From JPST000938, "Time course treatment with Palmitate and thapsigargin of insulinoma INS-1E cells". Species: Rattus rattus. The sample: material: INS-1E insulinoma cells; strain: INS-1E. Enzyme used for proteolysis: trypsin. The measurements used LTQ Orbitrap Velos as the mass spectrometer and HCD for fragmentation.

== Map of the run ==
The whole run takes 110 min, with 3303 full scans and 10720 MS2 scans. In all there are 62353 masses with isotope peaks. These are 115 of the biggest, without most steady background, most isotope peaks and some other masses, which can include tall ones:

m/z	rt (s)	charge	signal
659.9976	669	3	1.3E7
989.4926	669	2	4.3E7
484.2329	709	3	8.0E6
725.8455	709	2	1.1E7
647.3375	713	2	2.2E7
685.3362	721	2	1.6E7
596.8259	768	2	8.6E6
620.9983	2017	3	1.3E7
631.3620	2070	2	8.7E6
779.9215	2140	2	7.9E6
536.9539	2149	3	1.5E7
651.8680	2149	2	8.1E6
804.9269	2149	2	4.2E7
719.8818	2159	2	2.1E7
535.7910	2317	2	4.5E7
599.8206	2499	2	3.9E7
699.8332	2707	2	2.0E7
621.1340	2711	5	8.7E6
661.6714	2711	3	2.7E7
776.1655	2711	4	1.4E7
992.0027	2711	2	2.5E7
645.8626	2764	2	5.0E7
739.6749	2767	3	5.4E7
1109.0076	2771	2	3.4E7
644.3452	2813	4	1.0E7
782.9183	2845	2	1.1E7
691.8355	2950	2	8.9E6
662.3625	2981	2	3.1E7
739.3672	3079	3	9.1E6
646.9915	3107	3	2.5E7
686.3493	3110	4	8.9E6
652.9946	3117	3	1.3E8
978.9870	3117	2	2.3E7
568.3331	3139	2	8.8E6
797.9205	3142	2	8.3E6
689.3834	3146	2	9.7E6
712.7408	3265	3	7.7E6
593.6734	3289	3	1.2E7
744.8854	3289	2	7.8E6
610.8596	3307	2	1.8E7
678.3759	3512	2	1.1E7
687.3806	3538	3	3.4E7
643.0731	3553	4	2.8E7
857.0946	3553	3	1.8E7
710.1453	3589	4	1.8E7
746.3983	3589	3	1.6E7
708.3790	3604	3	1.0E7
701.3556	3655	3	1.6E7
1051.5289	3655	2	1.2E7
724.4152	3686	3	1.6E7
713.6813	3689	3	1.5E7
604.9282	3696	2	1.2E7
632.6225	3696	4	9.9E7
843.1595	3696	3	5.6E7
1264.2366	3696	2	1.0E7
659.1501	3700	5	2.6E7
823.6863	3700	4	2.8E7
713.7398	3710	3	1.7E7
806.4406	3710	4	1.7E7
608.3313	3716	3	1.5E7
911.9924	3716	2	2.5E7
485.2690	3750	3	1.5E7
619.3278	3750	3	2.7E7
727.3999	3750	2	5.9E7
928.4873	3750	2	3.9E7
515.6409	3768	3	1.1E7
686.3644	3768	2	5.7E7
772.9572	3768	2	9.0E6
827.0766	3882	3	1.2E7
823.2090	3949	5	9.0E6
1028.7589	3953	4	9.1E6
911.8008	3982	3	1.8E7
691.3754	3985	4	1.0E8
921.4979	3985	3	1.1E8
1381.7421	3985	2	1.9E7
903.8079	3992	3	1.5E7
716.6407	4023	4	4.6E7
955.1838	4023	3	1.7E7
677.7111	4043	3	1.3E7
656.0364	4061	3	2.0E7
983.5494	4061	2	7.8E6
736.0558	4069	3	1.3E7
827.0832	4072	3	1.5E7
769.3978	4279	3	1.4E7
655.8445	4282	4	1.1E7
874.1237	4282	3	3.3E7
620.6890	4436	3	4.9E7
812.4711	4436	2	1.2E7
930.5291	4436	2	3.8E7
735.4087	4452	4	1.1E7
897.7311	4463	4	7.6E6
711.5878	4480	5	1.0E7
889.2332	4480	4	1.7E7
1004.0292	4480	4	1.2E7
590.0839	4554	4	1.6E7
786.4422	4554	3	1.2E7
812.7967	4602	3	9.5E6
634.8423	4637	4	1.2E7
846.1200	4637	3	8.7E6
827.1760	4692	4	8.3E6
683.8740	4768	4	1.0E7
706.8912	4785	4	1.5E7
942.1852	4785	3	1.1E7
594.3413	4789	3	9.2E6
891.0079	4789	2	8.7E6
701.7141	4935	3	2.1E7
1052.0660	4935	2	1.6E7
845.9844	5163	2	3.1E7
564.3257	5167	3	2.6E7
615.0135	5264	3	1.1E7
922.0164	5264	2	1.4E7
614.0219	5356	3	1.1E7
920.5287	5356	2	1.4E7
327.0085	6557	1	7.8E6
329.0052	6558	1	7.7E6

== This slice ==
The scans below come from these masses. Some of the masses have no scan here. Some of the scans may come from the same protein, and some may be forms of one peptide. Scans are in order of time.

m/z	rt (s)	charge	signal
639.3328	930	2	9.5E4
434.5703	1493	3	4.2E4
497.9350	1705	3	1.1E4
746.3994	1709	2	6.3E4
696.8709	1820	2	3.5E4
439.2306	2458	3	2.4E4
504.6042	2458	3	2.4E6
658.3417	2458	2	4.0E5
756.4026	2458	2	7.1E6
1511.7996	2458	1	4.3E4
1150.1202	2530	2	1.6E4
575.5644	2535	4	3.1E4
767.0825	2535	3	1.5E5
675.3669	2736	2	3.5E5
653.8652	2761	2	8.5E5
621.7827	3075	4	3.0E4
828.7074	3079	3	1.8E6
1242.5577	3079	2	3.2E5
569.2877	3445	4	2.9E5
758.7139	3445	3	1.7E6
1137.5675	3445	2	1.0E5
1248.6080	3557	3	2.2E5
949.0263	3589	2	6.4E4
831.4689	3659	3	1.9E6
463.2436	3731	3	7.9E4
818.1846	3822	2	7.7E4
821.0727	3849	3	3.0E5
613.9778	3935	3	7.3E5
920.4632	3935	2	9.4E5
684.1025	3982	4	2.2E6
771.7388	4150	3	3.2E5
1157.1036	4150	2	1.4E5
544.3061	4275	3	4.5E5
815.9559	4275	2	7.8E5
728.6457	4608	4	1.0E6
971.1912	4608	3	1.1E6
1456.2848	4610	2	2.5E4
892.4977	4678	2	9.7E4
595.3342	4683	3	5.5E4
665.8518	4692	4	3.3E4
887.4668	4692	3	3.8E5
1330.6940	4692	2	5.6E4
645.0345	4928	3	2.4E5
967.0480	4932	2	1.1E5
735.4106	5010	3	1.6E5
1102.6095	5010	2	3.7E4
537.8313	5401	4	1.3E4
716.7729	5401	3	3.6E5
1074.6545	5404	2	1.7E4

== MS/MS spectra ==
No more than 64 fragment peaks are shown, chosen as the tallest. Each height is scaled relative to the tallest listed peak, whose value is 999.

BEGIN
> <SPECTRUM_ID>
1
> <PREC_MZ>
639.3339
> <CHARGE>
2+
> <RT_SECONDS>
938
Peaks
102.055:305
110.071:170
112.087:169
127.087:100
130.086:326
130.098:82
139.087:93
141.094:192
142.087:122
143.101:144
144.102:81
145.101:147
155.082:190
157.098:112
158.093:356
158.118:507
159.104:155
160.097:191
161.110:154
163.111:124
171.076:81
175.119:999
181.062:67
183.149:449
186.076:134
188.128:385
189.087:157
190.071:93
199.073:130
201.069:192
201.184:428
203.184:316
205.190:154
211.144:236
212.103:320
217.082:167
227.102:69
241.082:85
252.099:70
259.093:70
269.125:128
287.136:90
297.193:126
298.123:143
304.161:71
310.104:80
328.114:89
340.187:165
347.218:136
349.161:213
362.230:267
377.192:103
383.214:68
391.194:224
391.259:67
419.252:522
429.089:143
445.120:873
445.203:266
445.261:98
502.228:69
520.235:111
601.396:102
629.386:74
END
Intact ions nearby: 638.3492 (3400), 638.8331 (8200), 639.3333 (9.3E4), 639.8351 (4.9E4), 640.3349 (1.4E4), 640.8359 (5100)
Candidate peptides:
* [iTRAQ8plex]-GGPLEESER [firm]
Protein: Coiled-coil domain containing 9 (Ccdc9, M0RA86, Rattus norvegicus)
Marked peaks: Imm-E 102.06, Imm-R-NH3 112.09, y1-NH3 158.09, y1 175.12, y2-NH3 287.14, y2 304.16, int PLE 340.19, b1 362.23, y3 391.19, a2 391.26, b2 419.25, y4-H2O 502.23, y4 520.24, a4 601.40, b4 629.39

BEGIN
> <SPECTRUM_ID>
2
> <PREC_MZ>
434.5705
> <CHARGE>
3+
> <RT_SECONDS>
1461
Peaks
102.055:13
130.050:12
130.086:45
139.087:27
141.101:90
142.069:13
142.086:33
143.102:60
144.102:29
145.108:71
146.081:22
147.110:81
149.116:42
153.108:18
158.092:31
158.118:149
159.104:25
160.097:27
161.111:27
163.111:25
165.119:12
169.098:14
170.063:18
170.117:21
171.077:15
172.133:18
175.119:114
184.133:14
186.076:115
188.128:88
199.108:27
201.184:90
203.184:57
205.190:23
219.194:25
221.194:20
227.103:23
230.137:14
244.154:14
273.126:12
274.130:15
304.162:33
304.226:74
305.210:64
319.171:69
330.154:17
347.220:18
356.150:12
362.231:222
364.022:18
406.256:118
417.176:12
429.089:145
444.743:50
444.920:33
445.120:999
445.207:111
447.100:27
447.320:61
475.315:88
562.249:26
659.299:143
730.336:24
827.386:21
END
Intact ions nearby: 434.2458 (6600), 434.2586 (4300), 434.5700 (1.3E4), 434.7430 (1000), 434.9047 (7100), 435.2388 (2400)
Candidate peptides:
* [iTRAQ8plex]-GIPAPEEER [firm]
Protein: Activator of 90 kDa heat shock protein ATPase homolog 1 (Ahsa1, M0R811, Rattus norvegicus)
Marked peaks: Imm-E 102.06, y1-NH3 158.09, y1 175.12, y2 304.16, intact tag 305.21, y5++ 330.15, b1 362.23, a2 447.32, b2 475.32, y4 562.25, y5 659.30, y6 730.34, y7 827.39

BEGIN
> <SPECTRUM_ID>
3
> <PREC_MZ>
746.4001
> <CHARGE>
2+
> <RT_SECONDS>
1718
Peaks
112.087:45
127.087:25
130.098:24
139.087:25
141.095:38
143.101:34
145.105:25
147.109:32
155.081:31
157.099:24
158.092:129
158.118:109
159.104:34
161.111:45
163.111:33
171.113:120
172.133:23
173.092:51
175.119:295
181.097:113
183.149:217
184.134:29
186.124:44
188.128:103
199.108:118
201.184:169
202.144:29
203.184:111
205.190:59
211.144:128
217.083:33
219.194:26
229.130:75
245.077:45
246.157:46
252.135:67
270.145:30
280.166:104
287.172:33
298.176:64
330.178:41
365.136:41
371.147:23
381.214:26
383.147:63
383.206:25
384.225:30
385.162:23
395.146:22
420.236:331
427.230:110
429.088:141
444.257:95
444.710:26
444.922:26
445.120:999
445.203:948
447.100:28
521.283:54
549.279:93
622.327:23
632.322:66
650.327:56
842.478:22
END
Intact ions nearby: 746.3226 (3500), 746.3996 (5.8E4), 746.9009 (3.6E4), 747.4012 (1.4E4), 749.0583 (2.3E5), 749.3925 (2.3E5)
Candidate peptides:
* [iTRAQ8plex]-DETPLSTPTAR [firm]
Protein: Dachshund family transcription factor 1 (Dach1, F1M0Y6, Rattus norvegicus)
Marked peaks: Imm-R-NH3 112.09, y1-NH3 158.09, y1 175.12, y2-NH3 229.13, y2 246.16, int PTA-H2O 252.14, int PTA 270.15, int PLS-H2O 280.17, int PLS 298.18, y3-NH3 330.18, b1 420.24, y4-NH3 427.23, y4 444.26, a2 521.28, b2 549.28, a3 622.33, y6 632.32, b3 650.33, y8 842.48

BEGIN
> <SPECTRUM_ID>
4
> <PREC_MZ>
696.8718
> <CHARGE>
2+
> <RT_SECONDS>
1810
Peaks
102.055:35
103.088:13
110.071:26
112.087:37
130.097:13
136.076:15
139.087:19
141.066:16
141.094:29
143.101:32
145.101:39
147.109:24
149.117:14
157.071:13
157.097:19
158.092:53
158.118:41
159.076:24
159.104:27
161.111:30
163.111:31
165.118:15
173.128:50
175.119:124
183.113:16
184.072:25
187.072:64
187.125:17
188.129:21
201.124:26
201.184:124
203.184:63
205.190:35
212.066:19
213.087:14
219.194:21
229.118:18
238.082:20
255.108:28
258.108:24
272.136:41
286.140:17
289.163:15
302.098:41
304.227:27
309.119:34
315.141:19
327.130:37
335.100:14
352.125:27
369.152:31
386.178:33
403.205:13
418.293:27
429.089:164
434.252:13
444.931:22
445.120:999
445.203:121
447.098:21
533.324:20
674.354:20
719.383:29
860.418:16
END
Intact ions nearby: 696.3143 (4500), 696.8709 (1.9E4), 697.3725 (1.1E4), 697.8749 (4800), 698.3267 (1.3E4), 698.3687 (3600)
Candidate peptides:
* [iTRAQ8plex]-LDGEASINNR [good]
Protein: Activator of 90 kDa heat shock protein ATPase homolog 1 (Ahsa1, M0R811, Rattus norvegicus)
Marked peaks: Imm-E 102.06, Imm-R-NH3 112.09, y1-NH3 158.09, y1 175.12, y2-NH3 272.14, y2 289.16, y3-NH3 386.18, y3 403.21, b1 418.29, b2 533.32, y6 674.35, b4 719.38, y8 860.42

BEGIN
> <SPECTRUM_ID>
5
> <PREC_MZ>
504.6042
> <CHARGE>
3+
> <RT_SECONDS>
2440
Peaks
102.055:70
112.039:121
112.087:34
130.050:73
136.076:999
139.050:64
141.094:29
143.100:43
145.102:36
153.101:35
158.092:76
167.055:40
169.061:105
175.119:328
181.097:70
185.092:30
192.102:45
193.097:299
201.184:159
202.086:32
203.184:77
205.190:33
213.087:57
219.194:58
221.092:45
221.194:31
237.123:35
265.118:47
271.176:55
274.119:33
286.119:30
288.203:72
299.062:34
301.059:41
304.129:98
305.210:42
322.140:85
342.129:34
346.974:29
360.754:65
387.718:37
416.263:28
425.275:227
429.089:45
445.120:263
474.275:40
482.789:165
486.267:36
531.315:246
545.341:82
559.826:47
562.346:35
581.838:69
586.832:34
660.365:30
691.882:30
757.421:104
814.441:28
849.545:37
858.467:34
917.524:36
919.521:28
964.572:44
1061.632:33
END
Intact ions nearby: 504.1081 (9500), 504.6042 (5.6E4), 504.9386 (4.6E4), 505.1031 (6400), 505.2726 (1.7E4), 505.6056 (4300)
Candidate peptides:
* [Acetyl]-SGYTPDEK[iTRAQ8plex]LR [firm]
Protein: NADH dehydrogenase [ubiquinone] 1 beta subcomplex subunit 6 (Ndufb6, A6IIR1, Rattus norvegicus)
Marked peaks: a1 102.06, Imm-R-NH3 112.09, b1 130.05, Imm-Y 136.08, y1-NH3 158.09, b2-H2O 169.06, y1 175.12, int PD-CO 185.09, int GY-CO 193.10, int PD 213.09, int GY 221.09, int YT-CO 237.12, int YT 265.12, y2-NH3 271.18, y2 288.20, intact tag 305.21, a3 322.14, int PDE 342.13, y3++ 360.75, y4++ 425.28, y5-NH3++ 474.28, y5++ 482.79, y6++ 531.32, int EK[iTRAQ8plex] 562.35, y7++ 581.84, y9++ 691.88, y4 849.55, y5 964.57, y6 1061.63

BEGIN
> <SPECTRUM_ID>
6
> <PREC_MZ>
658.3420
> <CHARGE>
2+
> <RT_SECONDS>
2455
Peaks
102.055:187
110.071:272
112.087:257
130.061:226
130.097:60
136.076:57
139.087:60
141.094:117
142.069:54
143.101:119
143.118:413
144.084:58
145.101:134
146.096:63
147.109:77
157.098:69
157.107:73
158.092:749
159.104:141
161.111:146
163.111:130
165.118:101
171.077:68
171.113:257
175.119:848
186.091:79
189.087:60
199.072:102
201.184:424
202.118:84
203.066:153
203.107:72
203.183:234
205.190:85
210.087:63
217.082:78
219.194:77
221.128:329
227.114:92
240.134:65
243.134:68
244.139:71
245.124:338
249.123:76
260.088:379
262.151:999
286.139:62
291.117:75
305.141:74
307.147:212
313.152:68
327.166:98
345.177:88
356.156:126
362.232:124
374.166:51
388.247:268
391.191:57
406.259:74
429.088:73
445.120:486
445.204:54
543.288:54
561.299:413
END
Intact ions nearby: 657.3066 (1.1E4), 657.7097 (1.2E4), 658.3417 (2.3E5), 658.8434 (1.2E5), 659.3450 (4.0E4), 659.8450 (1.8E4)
Candidate peptides:
* [iTRAQ8plex]-TFSDGLESR [firm]
Protein: DLG associated protein 5 (Dlgap5, F7F1S0, Rattus norvegicus)
Marked peaks: Imm-E 102.06, Imm-R-NH3 112.09, y1-H2O 157.11, y1-NH3 158.09, y1 175.12, y2-H2O 244.14, y2-NH3 245.12, int SDG 260.09, y2 262.15, int DGL 286.14, y3-NH3 374.17, y3 391.19, b1 406.26, y5-H2O 543.29, y5 561.30

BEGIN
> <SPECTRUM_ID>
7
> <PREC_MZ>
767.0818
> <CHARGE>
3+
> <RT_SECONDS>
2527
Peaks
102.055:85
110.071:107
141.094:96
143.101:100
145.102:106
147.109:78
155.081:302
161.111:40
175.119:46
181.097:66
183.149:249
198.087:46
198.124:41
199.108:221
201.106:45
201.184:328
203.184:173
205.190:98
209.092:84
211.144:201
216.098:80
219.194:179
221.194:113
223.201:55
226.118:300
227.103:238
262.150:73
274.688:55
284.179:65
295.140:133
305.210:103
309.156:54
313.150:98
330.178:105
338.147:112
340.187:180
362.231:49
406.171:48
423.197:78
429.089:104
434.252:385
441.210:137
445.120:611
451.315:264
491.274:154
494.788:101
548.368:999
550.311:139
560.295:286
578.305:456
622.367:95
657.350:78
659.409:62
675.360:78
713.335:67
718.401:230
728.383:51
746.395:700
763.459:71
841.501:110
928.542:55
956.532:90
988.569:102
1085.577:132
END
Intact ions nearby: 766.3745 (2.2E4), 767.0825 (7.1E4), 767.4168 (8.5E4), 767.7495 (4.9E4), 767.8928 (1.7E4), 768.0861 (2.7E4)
Candidate peptides:
* [iTRAQ8plex]-EGSPAPLEPEPGASQPK[iTRAQ8plex] [firm]
Protein: protein-ribulosamine 3-kinase (Fn3krp, F7F739, Rattus norvegicus)
Marked peaks: Imm-E 102.06, int PG 155.08, int PL-CO 183.15, int SQ-H2O 198.09, int QP-CO 198.12, int EP-CO 199.11, int EP-H2O 209.09, int PL 211.14, int SQ 216.10, int QP 226.12, int EP 227.10, y2++ 274.69, int SQP-H2O 295.14, intact tag 305.21, int SQP 313.15, int PLE 340.19, b1 434.25, int PGASQ 441.21, y1 451.32, b2 491.27, y7++ 494.79, y2 548.37, a3 550.31, b3-H2O 560.30, b3 578.31, b4-H2O 657.35, b4 675.36, a5 718.40, b5-H2O 728.38, b5 746.40, y4 763.46, a7 928.54, b7 956.53, y7 988.57, b8 1085.58

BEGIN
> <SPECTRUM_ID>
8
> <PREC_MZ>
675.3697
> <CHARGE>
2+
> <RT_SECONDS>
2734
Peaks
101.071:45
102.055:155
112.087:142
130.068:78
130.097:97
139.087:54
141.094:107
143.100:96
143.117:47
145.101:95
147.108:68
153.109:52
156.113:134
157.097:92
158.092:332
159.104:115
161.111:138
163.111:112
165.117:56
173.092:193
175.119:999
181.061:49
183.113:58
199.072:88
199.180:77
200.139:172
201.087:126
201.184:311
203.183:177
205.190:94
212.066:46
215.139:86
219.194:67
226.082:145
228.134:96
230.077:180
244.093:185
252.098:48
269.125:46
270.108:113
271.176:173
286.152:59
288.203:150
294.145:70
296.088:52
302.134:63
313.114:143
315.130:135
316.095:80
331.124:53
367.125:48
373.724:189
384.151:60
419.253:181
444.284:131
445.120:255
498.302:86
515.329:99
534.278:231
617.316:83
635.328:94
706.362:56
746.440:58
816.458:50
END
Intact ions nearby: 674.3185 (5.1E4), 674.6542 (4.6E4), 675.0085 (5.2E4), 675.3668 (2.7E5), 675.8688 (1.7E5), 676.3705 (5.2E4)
Candidate peptides:
* [iTRAQ8plex]-NDTAENLLR [firm]
Protein: Inositol-3-phosphate synthase 1 (Isyna1, Q6AYK3, Rattus norvegicus)
Marked peaks: Imm-E 102.06, Imm-R-NH3 112.09, y1-NH3 158.09, y1 175.12, y2-NH3 271.18, y2 288.20, int TAE 302.13, int AEN 315.13, b1 419.25, y4-NH3 498.30, y4 515.33, b2 534.28, b3-H2O 617.32, b3 635.33, b4 706.36, y7 816.46

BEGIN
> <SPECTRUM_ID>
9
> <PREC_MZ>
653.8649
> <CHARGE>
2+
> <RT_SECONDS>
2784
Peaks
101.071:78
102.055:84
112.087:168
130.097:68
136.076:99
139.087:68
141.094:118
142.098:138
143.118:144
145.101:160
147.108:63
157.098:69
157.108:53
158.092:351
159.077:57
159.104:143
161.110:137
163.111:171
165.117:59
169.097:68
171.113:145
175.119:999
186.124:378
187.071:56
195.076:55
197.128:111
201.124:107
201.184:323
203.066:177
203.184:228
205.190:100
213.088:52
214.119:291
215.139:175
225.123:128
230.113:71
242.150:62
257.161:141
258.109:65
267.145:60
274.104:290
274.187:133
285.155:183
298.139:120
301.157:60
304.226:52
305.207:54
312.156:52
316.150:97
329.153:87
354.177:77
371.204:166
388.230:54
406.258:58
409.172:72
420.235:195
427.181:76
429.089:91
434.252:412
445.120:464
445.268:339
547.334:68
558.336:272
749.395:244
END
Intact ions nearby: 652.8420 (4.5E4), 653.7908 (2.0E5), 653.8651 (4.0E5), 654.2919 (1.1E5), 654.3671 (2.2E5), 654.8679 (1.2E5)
Candidate peptides:
* [iTRAQ8plex]-ELSDAVNVR [firm]
Protein: Tax1-binding protein 1 homolog (Tax1bp1, Q66HA4, Rattus norvegicus)
Marked peaks: Imm-E 102.06, Imm-R-NH3 112.09, y1-H2O 157.11, y1-NH3 158.09, y1 175.12, y2-NH3 257.16, int SDA 274.10, y2 274.19, int AVN 285.16, int LSD-H2O 298.14, intact tag 305.21, int LSD 316.15, y3-NH3 371.20, y3 388.23, a1 406.26, b1 434.25, b2 547.33, y5 558.34, b4 749.40

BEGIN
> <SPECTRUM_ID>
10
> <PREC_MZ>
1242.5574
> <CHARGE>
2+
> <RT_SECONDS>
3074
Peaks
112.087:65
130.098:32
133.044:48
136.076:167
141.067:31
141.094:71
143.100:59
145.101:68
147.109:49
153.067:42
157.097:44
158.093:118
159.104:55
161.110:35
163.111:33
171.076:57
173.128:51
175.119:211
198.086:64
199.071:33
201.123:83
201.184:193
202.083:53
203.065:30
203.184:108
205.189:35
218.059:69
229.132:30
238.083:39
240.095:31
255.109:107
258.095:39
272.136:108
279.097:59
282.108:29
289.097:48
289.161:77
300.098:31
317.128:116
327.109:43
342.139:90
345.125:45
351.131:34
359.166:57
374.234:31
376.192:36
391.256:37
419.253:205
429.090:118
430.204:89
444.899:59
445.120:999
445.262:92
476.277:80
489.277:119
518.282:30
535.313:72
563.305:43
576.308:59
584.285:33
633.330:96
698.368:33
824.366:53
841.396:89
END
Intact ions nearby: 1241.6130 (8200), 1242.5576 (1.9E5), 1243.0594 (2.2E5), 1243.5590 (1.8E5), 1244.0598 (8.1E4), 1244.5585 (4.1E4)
Candidate peptides:
* [iTRAQ8plex]-NGSYDIGM[Oxidation]AC[Carbamidomethyl]GVESM[Oxidation]SLSNR [good]
Protein: 3-ketoacyl-CoA thiolase A, peroxisomal (Acaa1a, P21775, Rattus norvegicus)
Marked peaks: Imm-R-NH3 112.09, Imm-C(cam) 133.04, Imm-Y 136.08, y1-NH3 158.09, y1 175.12, y2-NH3 272.14, int AC[Carbamidomethyl]G 289.10, y2 289.16, int C[Carbamidomethyl]GV 317.13, y3-NH3 359.17, y3 376.19, a1 391.26, b1 419.25, b2 476.28, y4 489.28, a3 535.31, b3 563.31, y5 576.31, b5-NH3 824.37, b5 841.40

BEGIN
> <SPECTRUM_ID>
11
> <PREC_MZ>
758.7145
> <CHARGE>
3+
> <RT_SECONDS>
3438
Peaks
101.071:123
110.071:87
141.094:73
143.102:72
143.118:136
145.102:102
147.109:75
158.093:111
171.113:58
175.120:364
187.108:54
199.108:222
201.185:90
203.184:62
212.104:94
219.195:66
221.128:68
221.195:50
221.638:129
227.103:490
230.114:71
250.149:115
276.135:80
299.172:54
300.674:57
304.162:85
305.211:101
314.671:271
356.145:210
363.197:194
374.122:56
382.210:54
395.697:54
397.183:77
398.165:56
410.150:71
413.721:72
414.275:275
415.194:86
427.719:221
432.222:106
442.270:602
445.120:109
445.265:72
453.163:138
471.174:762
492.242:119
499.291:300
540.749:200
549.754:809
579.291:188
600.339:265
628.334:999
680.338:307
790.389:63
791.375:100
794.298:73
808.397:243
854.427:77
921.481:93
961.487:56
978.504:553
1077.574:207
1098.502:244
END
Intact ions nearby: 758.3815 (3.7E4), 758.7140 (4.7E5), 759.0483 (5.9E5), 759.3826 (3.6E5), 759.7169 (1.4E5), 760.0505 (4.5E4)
Candidate peptides:
* [iTRAQ8plex]-HGEPEEDVVGLQTFQER [firm]
Protein: Nuclear pore complex protein Nup155 (Nup155, P37199, Rattus norvegicus)
Marked peaks: Imm-Q 101.07, Imm-H 110.07, int GL-CO 143.12, y1-NH3 158.09, int GL 171.11, y1 175.12, int EP-CO 199.11, int QT-H2O 212.10, b1++ 221.64, int EP 227.10, int QT 230.11, b2++ 250.15, int FQ 276.14, int GLQ 299.17, y2 304.16, intact tag 305.21, b3++ 314.67, int EPE 356.15, b4++ 363.20, int EED 374.12, y6-H2O++ 395.70, a1 414.28, y3-NH3 415.19, b5++ 427.72, y3 432.22, b1 442.27, int PEED 471.17, b6++ 492.24, b2 499.29, b7-H2O++ 540.75, b7++ 549.75, y4 579.29, a3 600.34, b3 628.33, y5 680.34, y6-H2O 790.39, y6-NH3 791.38, y6 808.40, b5 854.43, y7 921.48, y8-NH3 961.49, y8 978.50, y9 1077.57, b7 1098.50

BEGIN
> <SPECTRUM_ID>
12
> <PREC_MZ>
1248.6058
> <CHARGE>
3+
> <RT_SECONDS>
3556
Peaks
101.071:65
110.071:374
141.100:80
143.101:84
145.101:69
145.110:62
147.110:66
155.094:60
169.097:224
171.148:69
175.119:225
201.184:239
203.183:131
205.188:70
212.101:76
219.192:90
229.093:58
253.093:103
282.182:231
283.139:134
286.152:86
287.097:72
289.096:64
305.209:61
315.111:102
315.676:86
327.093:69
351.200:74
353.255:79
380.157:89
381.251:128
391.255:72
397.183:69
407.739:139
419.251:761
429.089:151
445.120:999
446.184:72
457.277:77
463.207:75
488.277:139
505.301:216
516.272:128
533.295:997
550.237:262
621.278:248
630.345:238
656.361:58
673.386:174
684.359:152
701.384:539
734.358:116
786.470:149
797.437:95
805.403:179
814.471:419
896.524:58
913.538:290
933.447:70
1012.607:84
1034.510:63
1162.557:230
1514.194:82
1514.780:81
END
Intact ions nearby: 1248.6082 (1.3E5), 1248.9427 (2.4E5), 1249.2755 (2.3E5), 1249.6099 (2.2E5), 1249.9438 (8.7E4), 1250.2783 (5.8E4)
Candidate peptides:
* [iTRAQ8plex]-NNPAIVVVGNN[Deamidated]GQINYDHQNDGATQALASC[Carbamidomethyl]QR [tentative]
* [iTRAQ8plex]-NNPAIVVVGN[Deamidated]NGQINYDHQNDGATQALASC[Carbamidomethyl]QR [speculative]
* [iTRAQ8plex]-NNPAIVVVGNNGQIN[Deamidated]YDHQNDGATQALASC[Carbamidomethyl]QR [speculative]
* [iTRAQ8plex]-NNPAIVVVGNNGQINYDHQN[Deamidated]DGATQALASC[Carbamidomethyl]QR [speculative]
Protein: Protein ERGIC-53 (Lman1, Q62902, Rattus norvegicus), if the peptide is right
Marked peaks (first sequence): Imm-Q 101.07, Imm-H 110.07, int PA-CO 141.10, int PA 169.10, y1 175.12, int NP 212.10, int DH 253.09, int PAI 282.18, int NPA 283.14, y2-NH3 286.15, int GNN[Deamidated] 287.10, int C[Carbamidomethyl]Q 289.10, intact tag 305.21, int PAIV 381.25, a1 391.26, b1 419.25, y3-NH3 446.18, y3 463.21, a2 505.30, b2-NH3 516.27, b2 533.30, y4 550.24, y5 621.28, b3 630.35, a4 673.39, b4-NH3 684.36, b4 701.38, y6 734.36, a5 786.47, b5-NH3 797.44, y7 805.40, b5 814.47, b6 913.54, y8 933.45, b7 1012.61, y9 1034.51, y11 1162.56

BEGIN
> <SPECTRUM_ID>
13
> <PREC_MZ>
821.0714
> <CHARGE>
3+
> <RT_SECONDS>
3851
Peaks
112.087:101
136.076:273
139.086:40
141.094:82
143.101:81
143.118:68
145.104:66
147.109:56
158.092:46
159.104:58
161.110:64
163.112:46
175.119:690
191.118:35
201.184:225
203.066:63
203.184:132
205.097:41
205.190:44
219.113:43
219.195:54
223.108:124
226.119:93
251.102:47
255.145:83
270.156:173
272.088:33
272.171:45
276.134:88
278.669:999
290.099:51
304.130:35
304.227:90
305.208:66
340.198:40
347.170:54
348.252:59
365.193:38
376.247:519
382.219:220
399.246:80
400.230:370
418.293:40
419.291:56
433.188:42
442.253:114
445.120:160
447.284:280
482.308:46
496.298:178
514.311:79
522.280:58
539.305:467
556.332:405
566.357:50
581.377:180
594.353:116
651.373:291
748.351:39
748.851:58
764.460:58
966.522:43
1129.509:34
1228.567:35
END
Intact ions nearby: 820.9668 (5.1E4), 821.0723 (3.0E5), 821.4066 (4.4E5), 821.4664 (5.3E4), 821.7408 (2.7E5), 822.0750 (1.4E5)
Candidate peptides: no peptide assigned

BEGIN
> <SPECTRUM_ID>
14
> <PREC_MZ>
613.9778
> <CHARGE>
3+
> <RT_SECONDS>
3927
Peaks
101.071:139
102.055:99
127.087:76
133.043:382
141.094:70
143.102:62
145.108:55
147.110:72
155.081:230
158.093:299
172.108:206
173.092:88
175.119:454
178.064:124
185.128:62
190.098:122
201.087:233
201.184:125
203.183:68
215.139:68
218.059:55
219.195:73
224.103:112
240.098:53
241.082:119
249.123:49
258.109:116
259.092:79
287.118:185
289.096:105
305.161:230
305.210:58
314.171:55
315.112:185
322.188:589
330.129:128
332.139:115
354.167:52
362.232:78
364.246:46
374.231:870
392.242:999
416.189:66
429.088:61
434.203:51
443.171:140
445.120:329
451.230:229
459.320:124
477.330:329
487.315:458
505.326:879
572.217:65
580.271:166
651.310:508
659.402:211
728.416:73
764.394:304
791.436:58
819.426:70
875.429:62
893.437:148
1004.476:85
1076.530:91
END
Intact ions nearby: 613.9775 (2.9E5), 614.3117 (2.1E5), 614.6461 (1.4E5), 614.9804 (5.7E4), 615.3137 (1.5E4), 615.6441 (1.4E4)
Candidate peptides:
* [iTRAQ8plex]-SLPGC[Carbamidomethyl]QEIAEEFR [firm]
Protein: Polyhomeotic-like 2 (Drosophila) (Phc2, A6ISF6, Rattus norvegicus)
Marked peaks: Imm-Q 101.07, Imm-E 102.06, int PG-CO 127.09, Imm-C(cam) 133.04, int PG 155.08, y1-NH3 158.09, int AE-CO 173.09, y1 175.12, int IA 185.13, int AE 201.09, int GC[Carbamidomethyl] 218.06, int QE-H2O 240.10, int EE-H2O 241.08, int QE 258.11, int EE 259.09, int C[Carbamidomethyl]Q 289.10, y2-NH3 305.16, intact tag 305.21, int EIA 314.17, int PGC[Carbamidomethyl] 315.11, y2 322.19, int AEE 330.13, a1 364.25, b1 392.24, y3-NH3 434.20, int PGC[Carbamidomethyl]Q 443.17, y3 451.23, a2 477.33, b2-H2O 487.32, b2 505.33, int PGC[Carbamidomethyl]QE 572.22, y4 580.27, y5 651.31, b4 659.40, y6 764.39, a5 791.44, b5 819.43, y7-H2O 875.43, y7 893.44, y8-NH3 1004.48, b7 1076.53

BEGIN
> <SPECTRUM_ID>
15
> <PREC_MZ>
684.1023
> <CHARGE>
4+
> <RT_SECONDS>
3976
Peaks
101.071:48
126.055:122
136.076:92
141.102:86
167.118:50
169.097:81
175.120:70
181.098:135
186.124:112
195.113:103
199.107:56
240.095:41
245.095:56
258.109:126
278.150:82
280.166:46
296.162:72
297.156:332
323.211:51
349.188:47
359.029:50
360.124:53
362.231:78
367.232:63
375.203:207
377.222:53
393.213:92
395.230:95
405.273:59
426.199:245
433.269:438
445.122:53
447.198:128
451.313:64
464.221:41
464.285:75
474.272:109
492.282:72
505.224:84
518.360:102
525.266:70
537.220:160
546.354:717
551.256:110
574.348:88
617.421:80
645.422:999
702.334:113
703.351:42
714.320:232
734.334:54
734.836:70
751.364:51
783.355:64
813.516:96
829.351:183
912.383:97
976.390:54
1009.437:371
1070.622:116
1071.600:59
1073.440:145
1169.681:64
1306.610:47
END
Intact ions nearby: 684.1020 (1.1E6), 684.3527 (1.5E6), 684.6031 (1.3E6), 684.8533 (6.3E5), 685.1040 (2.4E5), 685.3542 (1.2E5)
Candidate peptides:
* [iTRAQ8plex]-GAIVPAQEVPPPTVPM[Oxidation]DYSW[Dioxidation]AR [fair]
Protein: ATP-citrate synthase (Acly, P16638, Rattus norvegicus), if the peptide is right
Marked peaks: Imm-Q 101.07, Imm-Y 136.08, int PA-CO 141.10, int PP-CO 167.12, int PA 169.10, y1 175.12, int PT-H2O 181.10, int PP 195.11, int PT 199.11, int QE-H2O 240.10, int PM[Oxidation] 245.10, int QE 258.11, int PPT-H2O 278.15, int PPT 296.16, int PAQ 297.16, int PM[Oxidation]D 360.12, b1 362.23, int PPPT 393.21, int PPTV 395.23, a2 405.27, int PAQE 426.20, b2 433.27, y3-NH3 447.20, y3 464.22, int PPPTV 492.28, y8-CH4SO++ 505.22, a3 518.36, int PAQEV 525.27, y8++ 537.22, b3 546.35, y4 551.26, a4 617.42, b4 645.42, y12-CH4SO++ 702.33, y5 714.32, y12++ 734.33, y12++ iso1 734.84, b6 813.52, y6 829.35, y7-CH4SO 912.38, y7 976.39, y8-CH4SO 1009.44, b8 1070.62, y8 1073.44, b9 1169.68, y11-CH4SO 1306.61

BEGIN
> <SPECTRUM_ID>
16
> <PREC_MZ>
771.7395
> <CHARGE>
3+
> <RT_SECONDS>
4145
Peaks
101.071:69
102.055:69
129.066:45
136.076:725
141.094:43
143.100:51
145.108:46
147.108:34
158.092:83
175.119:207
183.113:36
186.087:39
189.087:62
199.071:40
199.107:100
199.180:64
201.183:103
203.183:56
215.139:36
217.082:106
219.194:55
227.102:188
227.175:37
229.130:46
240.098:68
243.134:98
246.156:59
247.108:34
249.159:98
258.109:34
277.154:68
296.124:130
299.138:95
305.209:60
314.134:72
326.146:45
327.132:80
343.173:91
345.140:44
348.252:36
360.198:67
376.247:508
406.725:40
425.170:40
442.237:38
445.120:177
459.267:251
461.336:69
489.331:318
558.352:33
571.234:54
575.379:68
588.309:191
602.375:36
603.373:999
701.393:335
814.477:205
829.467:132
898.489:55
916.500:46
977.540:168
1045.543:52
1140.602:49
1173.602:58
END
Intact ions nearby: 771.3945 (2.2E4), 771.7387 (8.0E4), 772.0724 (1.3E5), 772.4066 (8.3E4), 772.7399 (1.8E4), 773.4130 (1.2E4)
Candidate peptides:
* [iTRAQ8plex]-ALNPESEQYYIIEVNAR [firm]
Protein: Multifunctional protein CAD (Cad, A0A8I5ZMM2, Rattus norvegicus)
Marked peaks: Imm-Q 101.07, Imm-E 102.06, Imm-Y 136.08, y1-NH3 158.09, y1 175.12, int NA 186.09, int ES-CO 189.09, int ES-H2O 199.07, int PE-CO 199.11, int II-CO 199.18, int IE-CO 215.14, int ES 217.08, int PE 227.10, int II 227.18, y2-NH3 229.13, int EQ-H2O 240.10, int IE 243.13, y2 246.16, int YI-CO 249.16, int EQ 258.11, int YI 277.15, int PES-H2O 296.12, int YY-CO 299.14, intact tag 305.21, int PES 314.13, int YY 327.13, y3-NH3 343.17, int SEQ 345.14, a1 348.25, y3 360.20, b1 376.25, y4-NH3 442.24, y4 459.27, a2 461.34, b2 489.33, int PESEQ 571.23, a3 575.38, y5 588.31, b3 603.37, y6 701.39, y7 814.48, b5 829.47, b6-H2O 898.49, b6 916.50, y8 977.54, b7 1045.54, y9 1140.60, b8 1173.60

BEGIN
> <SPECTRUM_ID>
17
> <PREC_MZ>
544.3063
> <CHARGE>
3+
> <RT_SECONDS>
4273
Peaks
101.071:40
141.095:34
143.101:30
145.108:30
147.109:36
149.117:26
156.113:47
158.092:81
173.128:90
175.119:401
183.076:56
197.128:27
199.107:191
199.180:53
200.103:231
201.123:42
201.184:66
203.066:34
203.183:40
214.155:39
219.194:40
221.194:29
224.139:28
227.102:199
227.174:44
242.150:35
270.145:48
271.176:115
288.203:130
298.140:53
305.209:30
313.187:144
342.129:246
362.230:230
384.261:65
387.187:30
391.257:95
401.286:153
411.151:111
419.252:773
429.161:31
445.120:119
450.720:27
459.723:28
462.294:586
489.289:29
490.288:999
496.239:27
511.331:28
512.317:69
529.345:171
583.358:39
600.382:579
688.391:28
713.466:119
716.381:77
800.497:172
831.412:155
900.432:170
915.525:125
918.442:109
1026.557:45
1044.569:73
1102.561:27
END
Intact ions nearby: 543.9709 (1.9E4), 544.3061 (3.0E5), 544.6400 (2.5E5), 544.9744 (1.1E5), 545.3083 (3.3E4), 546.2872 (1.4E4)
Candidate peptides:
* [iTRAQ8plex]-GGAPEDSLAQLLR [firm]
Protein: RAS p21 protein activator 4 (Rasa4, D3ZQH9, Rattus norvegicus)
Marked peaks: Imm-Q 101.07, y1-NH3 158.09, int SL-CO 173.13, y1 175.12, int PE-CO 199.11, int LL-CO 199.18, int AQ 200.10, int SL 201.12, int DS 203.07, int QL-CO 214.16, int PE 227.10, int LL 227.17, int QL 242.15, y2-NH3 271.18, y2 288.20, int APE 298.14, intact tag 305.21, int LAQ 313.19, int PED 342.13, b1 362.23, y3-NH3 384.26, int DSLA 387.19, a2 391.26, y3 401.29, b2 419.25, int PEDS 429.16, a3 462.29, b3 490.29, y4-H2O 511.33, y4-NH3 512.32, y4 529.35, y5-NH3 583.36, y5 600.38, a5 688.39, y6 713.47, b5 716.38, y7 800.50, b6 831.41, b7-H2O 900.43, y8 915.53, b7 918.44, y9-H2O 1026.56, y9 1044.57, b9 1102.56

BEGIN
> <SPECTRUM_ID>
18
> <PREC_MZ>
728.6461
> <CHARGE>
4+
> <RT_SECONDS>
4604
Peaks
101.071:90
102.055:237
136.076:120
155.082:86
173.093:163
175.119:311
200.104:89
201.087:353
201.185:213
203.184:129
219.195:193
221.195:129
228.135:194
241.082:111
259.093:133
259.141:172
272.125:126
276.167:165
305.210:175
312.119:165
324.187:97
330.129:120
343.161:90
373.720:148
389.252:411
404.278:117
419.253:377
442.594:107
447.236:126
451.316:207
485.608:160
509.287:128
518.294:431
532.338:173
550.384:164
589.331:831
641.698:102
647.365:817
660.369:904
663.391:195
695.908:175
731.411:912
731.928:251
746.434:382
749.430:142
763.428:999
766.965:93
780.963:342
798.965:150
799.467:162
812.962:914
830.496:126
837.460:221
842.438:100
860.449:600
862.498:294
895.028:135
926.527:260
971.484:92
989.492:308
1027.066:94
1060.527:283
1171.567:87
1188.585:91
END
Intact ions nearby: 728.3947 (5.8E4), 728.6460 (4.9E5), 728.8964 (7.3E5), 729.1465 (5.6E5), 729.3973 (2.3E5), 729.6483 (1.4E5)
Candidate peptides:
* [iTRAQ8plex]-NLDVM[Oxidation]K[iTRAQ8plex]EAVVQAEEAAAEITR [firm]
Protein: Nucleolar protein 56 (Nop56, F7FCF9, Rattus norvegicus)
Marked peaks: Imm-Q 101.07, Imm-E 102.06, int EA-CO 173.09, y1 175.12, int QA 200.10, int EA 201.09, int VQ 228.14, int EE-H2O 241.08, int EE 259.09, y2-NH3 259.14, int EAA 272.13, y2 276.17, intact tag 305.21, int AEE-H2O 312.12, int AEE 330.13, int EAAA 343.16, y3 389.25, b1 419.25, y4 518.29, b2 532.34, y5 589.33, b3 647.37, y6 660.37, b6++ 663.39, y7 731.41, b4 746.43, b8++ 763.43, b9++ 812.96, y8-H2O 842.44, y8 860.45, b10++ 862.50, b11++ 926.53, y9-H2O 971.48, y9 989.49, y10 1060.53, y11-NH3 1171.57, y11 1188.59

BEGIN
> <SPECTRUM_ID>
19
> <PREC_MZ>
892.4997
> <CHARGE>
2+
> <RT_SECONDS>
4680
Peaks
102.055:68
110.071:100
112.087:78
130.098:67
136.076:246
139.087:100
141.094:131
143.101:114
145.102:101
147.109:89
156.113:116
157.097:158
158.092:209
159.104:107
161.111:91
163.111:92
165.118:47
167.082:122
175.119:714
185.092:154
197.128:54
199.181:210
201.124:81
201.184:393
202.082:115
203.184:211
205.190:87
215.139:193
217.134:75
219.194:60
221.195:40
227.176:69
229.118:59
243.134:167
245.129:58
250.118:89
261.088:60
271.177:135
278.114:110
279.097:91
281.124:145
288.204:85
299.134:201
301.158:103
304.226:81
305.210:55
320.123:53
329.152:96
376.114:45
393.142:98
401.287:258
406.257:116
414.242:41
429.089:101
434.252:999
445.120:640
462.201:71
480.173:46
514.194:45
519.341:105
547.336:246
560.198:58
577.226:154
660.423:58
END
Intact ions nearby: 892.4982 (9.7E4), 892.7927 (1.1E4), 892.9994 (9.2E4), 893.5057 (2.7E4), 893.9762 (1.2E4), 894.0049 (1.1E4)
Candidate peptides:
* [iTRAQ8plex]-ELIFPSNYDLLR [firm]
Protein: Mediator complex subunit 12L (Med12l, A0ABK0LFY8, Rattus norvegicus)
Marked peaks: Imm-E 102.06, Imm-R-NH3 112.09, Imm-Y 136.08, y1-NH3 158.09, y1 175.12, y2-NH3 271.18, int PSN-H2O 281.12, y2 288.20, int PSN 299.13, intact tag 305.21, int NYD 393.14, y3 401.29, a1 406.26, b1 434.25, int PSNY 462.20, int SNYD 480.17, a2 519.34, b2 547.34, int PSNYD 577.23, b3 660.42

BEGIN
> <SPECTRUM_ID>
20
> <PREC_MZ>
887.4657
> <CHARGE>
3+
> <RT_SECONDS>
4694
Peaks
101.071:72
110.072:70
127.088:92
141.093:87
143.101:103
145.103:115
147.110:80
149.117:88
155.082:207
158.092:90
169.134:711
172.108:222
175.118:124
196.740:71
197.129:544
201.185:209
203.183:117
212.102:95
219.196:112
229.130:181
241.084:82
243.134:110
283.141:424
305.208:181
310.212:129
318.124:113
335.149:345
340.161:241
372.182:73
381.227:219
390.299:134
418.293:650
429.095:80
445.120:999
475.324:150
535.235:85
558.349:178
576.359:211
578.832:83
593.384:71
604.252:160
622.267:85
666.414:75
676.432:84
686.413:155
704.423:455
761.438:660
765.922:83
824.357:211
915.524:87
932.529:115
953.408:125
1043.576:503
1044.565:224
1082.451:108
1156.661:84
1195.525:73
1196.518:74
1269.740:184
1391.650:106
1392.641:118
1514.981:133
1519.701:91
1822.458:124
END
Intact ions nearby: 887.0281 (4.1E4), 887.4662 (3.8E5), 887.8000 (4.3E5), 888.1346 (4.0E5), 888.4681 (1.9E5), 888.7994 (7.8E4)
Candidate peptides:
* [iTRAQ8plex]-LGTQGPGQLIPVIEETTSAEC[Carbamidomethyl]R [firm]
Protein: RAS p21 protein activator 4 (Rasa4, D3ZQH9, Rattus norvegicus)
Marked peaks: Imm-Q 101.07, int GP-CO 127.09, int GP 155.08, y1-NH3 158.09, int PV-CO 169.13, y1 175.12, int PV 197.13, int GPG 212.10, int IE 243.13, int QGP 283.14, intact tag 305.21, int IPV 310.21, y2-NH3 318.12, y2 335.15, int QGPG 340.16, int IEE 372.18, a1 390.30, b1 418.29, b2 475.32, y4 535.24, b3-H2O 558.35, b3 576.36, y5-H2O 604.25, y5 622.27, a4 676.43, b4-H2O 686.41, b4 704.42, b5 761.44, y7 824.36, b7 915.52, y8 953.41, b8 1043.58, b8 iso1 1044.57, y9 1082.45, b9 1156.66, y10 1195.53, y10 iso1 1196.52, b10 1269.74, y12 1391.65, y12 iso1 1392.64

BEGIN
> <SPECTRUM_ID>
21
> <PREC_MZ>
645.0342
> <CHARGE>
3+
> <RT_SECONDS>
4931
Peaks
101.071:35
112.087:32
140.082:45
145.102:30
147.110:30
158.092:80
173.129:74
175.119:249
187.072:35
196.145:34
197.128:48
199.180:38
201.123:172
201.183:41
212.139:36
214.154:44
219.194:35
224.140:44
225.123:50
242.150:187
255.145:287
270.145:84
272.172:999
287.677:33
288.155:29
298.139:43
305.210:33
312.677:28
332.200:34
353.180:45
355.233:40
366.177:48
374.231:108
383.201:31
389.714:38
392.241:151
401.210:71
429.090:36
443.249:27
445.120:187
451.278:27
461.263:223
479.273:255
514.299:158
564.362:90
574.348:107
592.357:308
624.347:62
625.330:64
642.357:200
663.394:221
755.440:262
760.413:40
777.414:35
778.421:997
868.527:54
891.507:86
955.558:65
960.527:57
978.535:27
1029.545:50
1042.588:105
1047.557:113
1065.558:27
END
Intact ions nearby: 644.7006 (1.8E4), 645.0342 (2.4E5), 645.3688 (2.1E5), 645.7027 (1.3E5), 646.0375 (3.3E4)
Candidate peptides:
* [iTRAQ8plex]-SSLADISSLLQIEPR [firm]
Protein: Mitochondrial import receptor subunit TOM34 (Tomm34, Q3KRD5, Rattus norvegicus)
Marked peaks: Imm-Q 101.07, Imm-R-NH3 112.09, y1-NH3 158.09, int SL-CO 173.13, y1 175.12, int AD 187.07, int SL 201.12, int LQ-CO 214.15, int LQ 242.15, y2-NH3 255.15, int ISS-H2O 270.15, y2 272.17, int ISS 288.16, intact tag 305.21, y5-H2O++ 312.68, int LLQ 355.23, y3-H2O 383.20, b1 392.24, y3 401.21, a2 451.28, b2-H2O 461.26, b2 479.27, y4 514.30, a3 564.36, b3-H2O 574.35, b3 592.36, y5-H2O 624.35, y5-NH3 625.33, y5 642.36, b4 663.39, y6 755.44, b5-H2O 760.41, b5 778.42, y7 868.53, b6 891.51, y8 955.56, b7-H2O 960.53, b7 978.54, y9 1042.59, b8-H2O 1047.56, b8 1065.56

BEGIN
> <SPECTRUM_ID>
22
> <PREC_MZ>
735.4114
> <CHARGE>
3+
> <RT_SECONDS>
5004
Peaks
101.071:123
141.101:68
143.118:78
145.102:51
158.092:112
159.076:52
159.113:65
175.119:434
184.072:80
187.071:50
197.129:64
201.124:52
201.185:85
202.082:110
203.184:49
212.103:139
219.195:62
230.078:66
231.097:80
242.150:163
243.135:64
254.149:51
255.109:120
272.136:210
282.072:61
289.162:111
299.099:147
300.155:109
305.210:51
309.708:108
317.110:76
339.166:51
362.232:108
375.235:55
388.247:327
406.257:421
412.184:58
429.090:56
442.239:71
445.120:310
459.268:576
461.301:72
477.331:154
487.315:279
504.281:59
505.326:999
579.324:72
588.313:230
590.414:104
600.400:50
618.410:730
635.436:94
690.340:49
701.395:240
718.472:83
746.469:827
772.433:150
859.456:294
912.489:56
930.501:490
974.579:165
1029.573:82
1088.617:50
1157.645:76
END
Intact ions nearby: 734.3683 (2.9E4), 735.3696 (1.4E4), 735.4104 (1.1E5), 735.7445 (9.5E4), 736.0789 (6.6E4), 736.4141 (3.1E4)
Candidate peptides:
* [iTRAQ8plex]-TVLQIDNSVASALEGINR [firm]
Protein: Mitochondrial import receptor subunit TOM34 (Tomm34, Q3KRD5, Rattus norvegicus)
Marked peaks: Imm-Q 101.07, y1-NH3 158.09, int AS 159.08, y1 175.12, int NS-H2O 184.07, int EG 187.07, int NS 202.08, int DN 230.08, int LQ 242.15, int LE 243.14, y2-NH3 272.14, y2 289.16, int DNS-H2O 299.10, int LEG 300.16, intact tag 305.21, int DNS 317.11, b1 406.26, y4-NH3 442.24, y4 459.27, a2 477.33, b2-H2O 487.32, b2 505.33, y5 588.31, a3 590.41, b3-H2O 600.40, b3 618.41, y6 701.40, a4 718.47, b4 746.47, y7 772.43, y8 859.46, y9-H2O 912.49, y9 930.50, b6 974.58, y10 1029.57, b7 1088.62, b8-H2O 1157.65

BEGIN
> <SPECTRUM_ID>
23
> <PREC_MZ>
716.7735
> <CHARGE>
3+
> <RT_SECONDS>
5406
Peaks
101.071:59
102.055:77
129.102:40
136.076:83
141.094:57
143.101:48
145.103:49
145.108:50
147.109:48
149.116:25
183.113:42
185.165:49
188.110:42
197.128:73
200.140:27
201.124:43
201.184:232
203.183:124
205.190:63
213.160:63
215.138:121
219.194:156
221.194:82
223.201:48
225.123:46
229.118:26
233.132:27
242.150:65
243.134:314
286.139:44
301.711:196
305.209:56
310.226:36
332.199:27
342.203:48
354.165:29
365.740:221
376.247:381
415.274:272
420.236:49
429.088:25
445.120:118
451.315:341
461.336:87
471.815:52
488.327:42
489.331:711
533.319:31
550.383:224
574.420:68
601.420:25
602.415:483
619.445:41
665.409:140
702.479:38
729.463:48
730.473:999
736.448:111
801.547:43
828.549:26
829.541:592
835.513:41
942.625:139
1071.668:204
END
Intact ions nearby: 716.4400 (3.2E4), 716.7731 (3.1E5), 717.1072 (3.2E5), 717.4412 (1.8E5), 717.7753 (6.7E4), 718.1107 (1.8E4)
Candidate peptides:
* [iTRAQ8plex]-ALIQVLELEVADVK[iTRAQ8plex] [firm]
Protein: TELO2-interacting protein 1 homolog (Tti1, A6JWU6, Rattus norvegicus)
Marked peaks: Imm-Q 101.07, Imm-E 102.06, int VL-CO 185.17, int EV-CO 201.12, int VL 213.16, int LE-CO 215.14, int LE-H2O 225.12, int EV 229.12, int IQ 242.15, int LE 243.13, int VAD 286.14, intact tag 305.21, int VLE 342.20, b1 376.25, y1 451.32, a2 461.34, b2 489.33, y2 550.38, a3 574.42, b3 602.42, y3 665.41, a4 702.48, b4 730.47, y4 736.45, a5 801.55, b5 829.54, y5 835.51, b6 942.63, b7 1071.67

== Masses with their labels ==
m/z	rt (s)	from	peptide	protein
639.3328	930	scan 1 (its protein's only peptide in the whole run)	[iTRAQ8plex]-GGPLEESER	Ccdc9 (rests on one peptide)
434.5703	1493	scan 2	[iTRAQ8plex]-GIPAPEEER	Ahsa1
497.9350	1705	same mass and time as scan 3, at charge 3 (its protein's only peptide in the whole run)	[iTRAQ8plex]-DETPLSTPTAR	Dach1 (rests on one peptide)
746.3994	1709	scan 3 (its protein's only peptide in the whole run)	[iTRAQ8plex]-DETPLSTPTAR	Dach1 (rests on one peptide)
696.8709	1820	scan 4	[iTRAQ8plex]-LDGEASINNR	Ahsa1
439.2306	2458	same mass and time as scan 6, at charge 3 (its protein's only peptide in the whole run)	[iTRAQ8plex]-TFSDGLESR	Dlgap5 (rests on one peptide)
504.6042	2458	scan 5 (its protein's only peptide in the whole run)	[Acetyl]-SGYTPDEK[iTRAQ8plex]LR	Ndufb6 (rests on one peptide)
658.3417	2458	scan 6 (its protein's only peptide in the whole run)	[iTRAQ8plex]-TFSDGLESR	Dlgap5 (rests on one peptide)
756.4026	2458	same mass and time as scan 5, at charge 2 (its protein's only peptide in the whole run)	[Acetyl]-SGYTPDEK[iTRAQ8plex]LR	Ndufb6 (rests on one peptide)
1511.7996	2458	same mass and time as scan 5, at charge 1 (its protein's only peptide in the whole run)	[Acetyl]-SGYTPDEK[iTRAQ8plex]LR	Ndufb6 (rests on one peptide)
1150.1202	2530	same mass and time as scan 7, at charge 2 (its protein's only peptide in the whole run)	[iTRAQ8plex]-EGSPAPLEPEPGASQPK[iTRAQ8plex]	Fn3krp (rests on one peptide)
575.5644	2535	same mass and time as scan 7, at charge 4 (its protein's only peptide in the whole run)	[iTRAQ8plex]-EGSPAPLEPEPGASQPK[iTRAQ8plex]	Fn3krp (rests on one peptide)
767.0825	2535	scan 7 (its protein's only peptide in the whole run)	[iTRAQ8plex]-EGSPAPLEPEPGASQPK[iTRAQ8plex]	Fn3krp (rests on one peptide)
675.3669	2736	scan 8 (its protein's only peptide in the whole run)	[iTRAQ8plex]-NDTAENLLR	Isyna1 (rests on one peptide)
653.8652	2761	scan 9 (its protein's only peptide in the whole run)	[iTRAQ8plex]-ELSDAVNVR	Tax1bp1 (rests on one peptide)
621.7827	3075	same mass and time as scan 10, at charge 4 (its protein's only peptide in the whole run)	[iTRAQ8plex]-NGSYDIGM[Oxidation]AC[Carbamidomethyl]GVESM[Oxidation]SLSNR	Acaa1a (rests on one peptide)
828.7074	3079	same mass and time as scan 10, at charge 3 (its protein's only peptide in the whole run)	[iTRAQ8plex]-NGSYDIGM[Oxidation]AC[Carbamidomethyl]GVESM[Oxidation]SLSNR	Acaa1a (rests on one peptide)
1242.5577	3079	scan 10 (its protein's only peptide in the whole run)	[iTRAQ8plex]-NGSYDIGM[Oxidation]AC[Carbamidomethyl]GVESM[Oxidation]SLSNR	Acaa1a (rests on one peptide)
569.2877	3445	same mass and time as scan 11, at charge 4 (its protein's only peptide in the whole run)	[iTRAQ8plex]-HGEPEEDVVGLQTFQER	Nup155 (rests on one peptide)
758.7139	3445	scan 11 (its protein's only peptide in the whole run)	[iTRAQ8plex]-HGEPEEDVVGLQTFQER	Nup155 (rests on one peptide)
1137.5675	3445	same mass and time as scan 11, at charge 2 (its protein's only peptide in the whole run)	[iTRAQ8plex]-HGEPEEDVVGLQTFQER	Nup155 (rests on one peptide)
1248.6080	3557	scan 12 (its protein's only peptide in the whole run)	[iTRAQ8plex]-NNPAIVVVGNN[Deamidated]GQINYDHQNDGATQALASC[Carbamidomethyl]QR (uncertain)	Lman1, if the peptide is right (rests on one peptide)
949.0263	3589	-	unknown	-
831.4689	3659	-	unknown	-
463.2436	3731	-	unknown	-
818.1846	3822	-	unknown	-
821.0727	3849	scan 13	unknown	-
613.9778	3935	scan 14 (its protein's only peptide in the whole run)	[iTRAQ8plex]-SLPGC[Carbamidomethyl]QEIAEEFR	Phc2 (rests on one peptide)
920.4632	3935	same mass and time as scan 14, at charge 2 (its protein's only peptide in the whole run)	[iTRAQ8plex]-SLPGC[Carbamidomethyl]QEIAEEFR	Phc2 (rests on one peptide)
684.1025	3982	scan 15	[iTRAQ8plex]-GAIVPAQEVPPPTVPM[Oxidation]DYSW[Dioxidation]AR (uncertain)	Acly, if the peptide is right
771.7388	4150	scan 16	[iTRAQ8plex]-ALNPESEQYYIIEVNAR	Cad
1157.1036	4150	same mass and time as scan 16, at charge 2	[iTRAQ8plex]-ALNPESEQYYIIEVNAR	Cad
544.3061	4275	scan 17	[iTRAQ8plex]-GGAPEDSLAQLLR	Rasa4
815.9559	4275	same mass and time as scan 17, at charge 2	[iTRAQ8plex]-GGAPEDSLAQLLR	Rasa4
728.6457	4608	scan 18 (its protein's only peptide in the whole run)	[iTRAQ8plex]-NLDVM[Oxidation]K[iTRAQ8plex]EAVVQAEEAAAEITR	Nop56 (rests on one peptide)
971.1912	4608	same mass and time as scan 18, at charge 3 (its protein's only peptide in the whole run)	[iTRAQ8plex]-NLDVM[Oxidation]K[iTRAQ8plex]EAVVQAEEAAAEITR	Nop56 (rests on one peptide)
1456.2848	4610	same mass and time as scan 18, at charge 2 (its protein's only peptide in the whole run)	[iTRAQ8plex]-NLDVM[Oxidation]K[iTRAQ8plex]EAVVQAEEAAAEITR	Nop56 (rests on one peptide)
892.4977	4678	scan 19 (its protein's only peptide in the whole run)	[iTRAQ8plex]-ELIFPSNYDLLR	Med12l (rests on one peptide)
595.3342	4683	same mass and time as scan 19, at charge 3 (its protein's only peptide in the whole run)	[iTRAQ8plex]-ELIFPSNYDLLR	Med12l (rests on one peptide)
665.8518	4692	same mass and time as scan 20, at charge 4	[iTRAQ8plex]-LGTQGPGQLIPVIEETTSAEC[Carbamidomethyl]R	Rasa4
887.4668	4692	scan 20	[iTRAQ8plex]-LGTQGPGQLIPVIEETTSAEC[Carbamidomethyl]R	Rasa4
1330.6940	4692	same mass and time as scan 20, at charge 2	[iTRAQ8plex]-LGTQGPGQLIPVIEETTSAEC[Carbamidomethyl]R	Rasa4
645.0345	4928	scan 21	[iTRAQ8plex]-SSLADISSLLQIEPR	Tomm34
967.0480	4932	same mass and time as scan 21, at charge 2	[iTRAQ8plex]-SSLADISSLLQIEPR	Tomm34
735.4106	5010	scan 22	[iTRAQ8plex]-TVLQIDNSVASALEGINR	Tomm34
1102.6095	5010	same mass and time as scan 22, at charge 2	[iTRAQ8plex]-TVLQIDNSVASALEGINR	Tomm34
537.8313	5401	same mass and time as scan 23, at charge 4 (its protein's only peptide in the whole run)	[iTRAQ8plex]-ALIQVLELEVADVK[iTRAQ8plex]	Tti1 (rests on one peptide)
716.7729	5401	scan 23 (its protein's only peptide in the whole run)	[iTRAQ8plex]-ALIQVLELEVADVK[iTRAQ8plex]	Tti1 (rests on one peptide)
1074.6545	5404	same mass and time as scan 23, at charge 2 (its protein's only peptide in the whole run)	[iTRAQ8plex]-ALIQVLELEVADVK[iTRAQ8plex]	Tti1 (rests on one peptide)

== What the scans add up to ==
- Scans 2 and 4: 2 peptides of Activator of 90 kDa heat shock protein ATPase homolog 1 (Ahsa1, M0R811, Rattus norvegicus). These scans cover residues 64-73 and 306-314 of its 338 residues.
- Scans 17 and 20: 2 peptides of RAS p21 protein activator 4 (Rasa4, D3ZQH9, Rattus norvegicus). These scans cover residues 347-368 and 828-840 of its 869 residues.
- Scans 21 and 22: 2 peptides of Mitochondrial import receptor subunit TOM34 (Tomm34, Q3KRD5, Rattus norvegicus). These scans cover residues 110-127 and 279-293 of its 309 residues.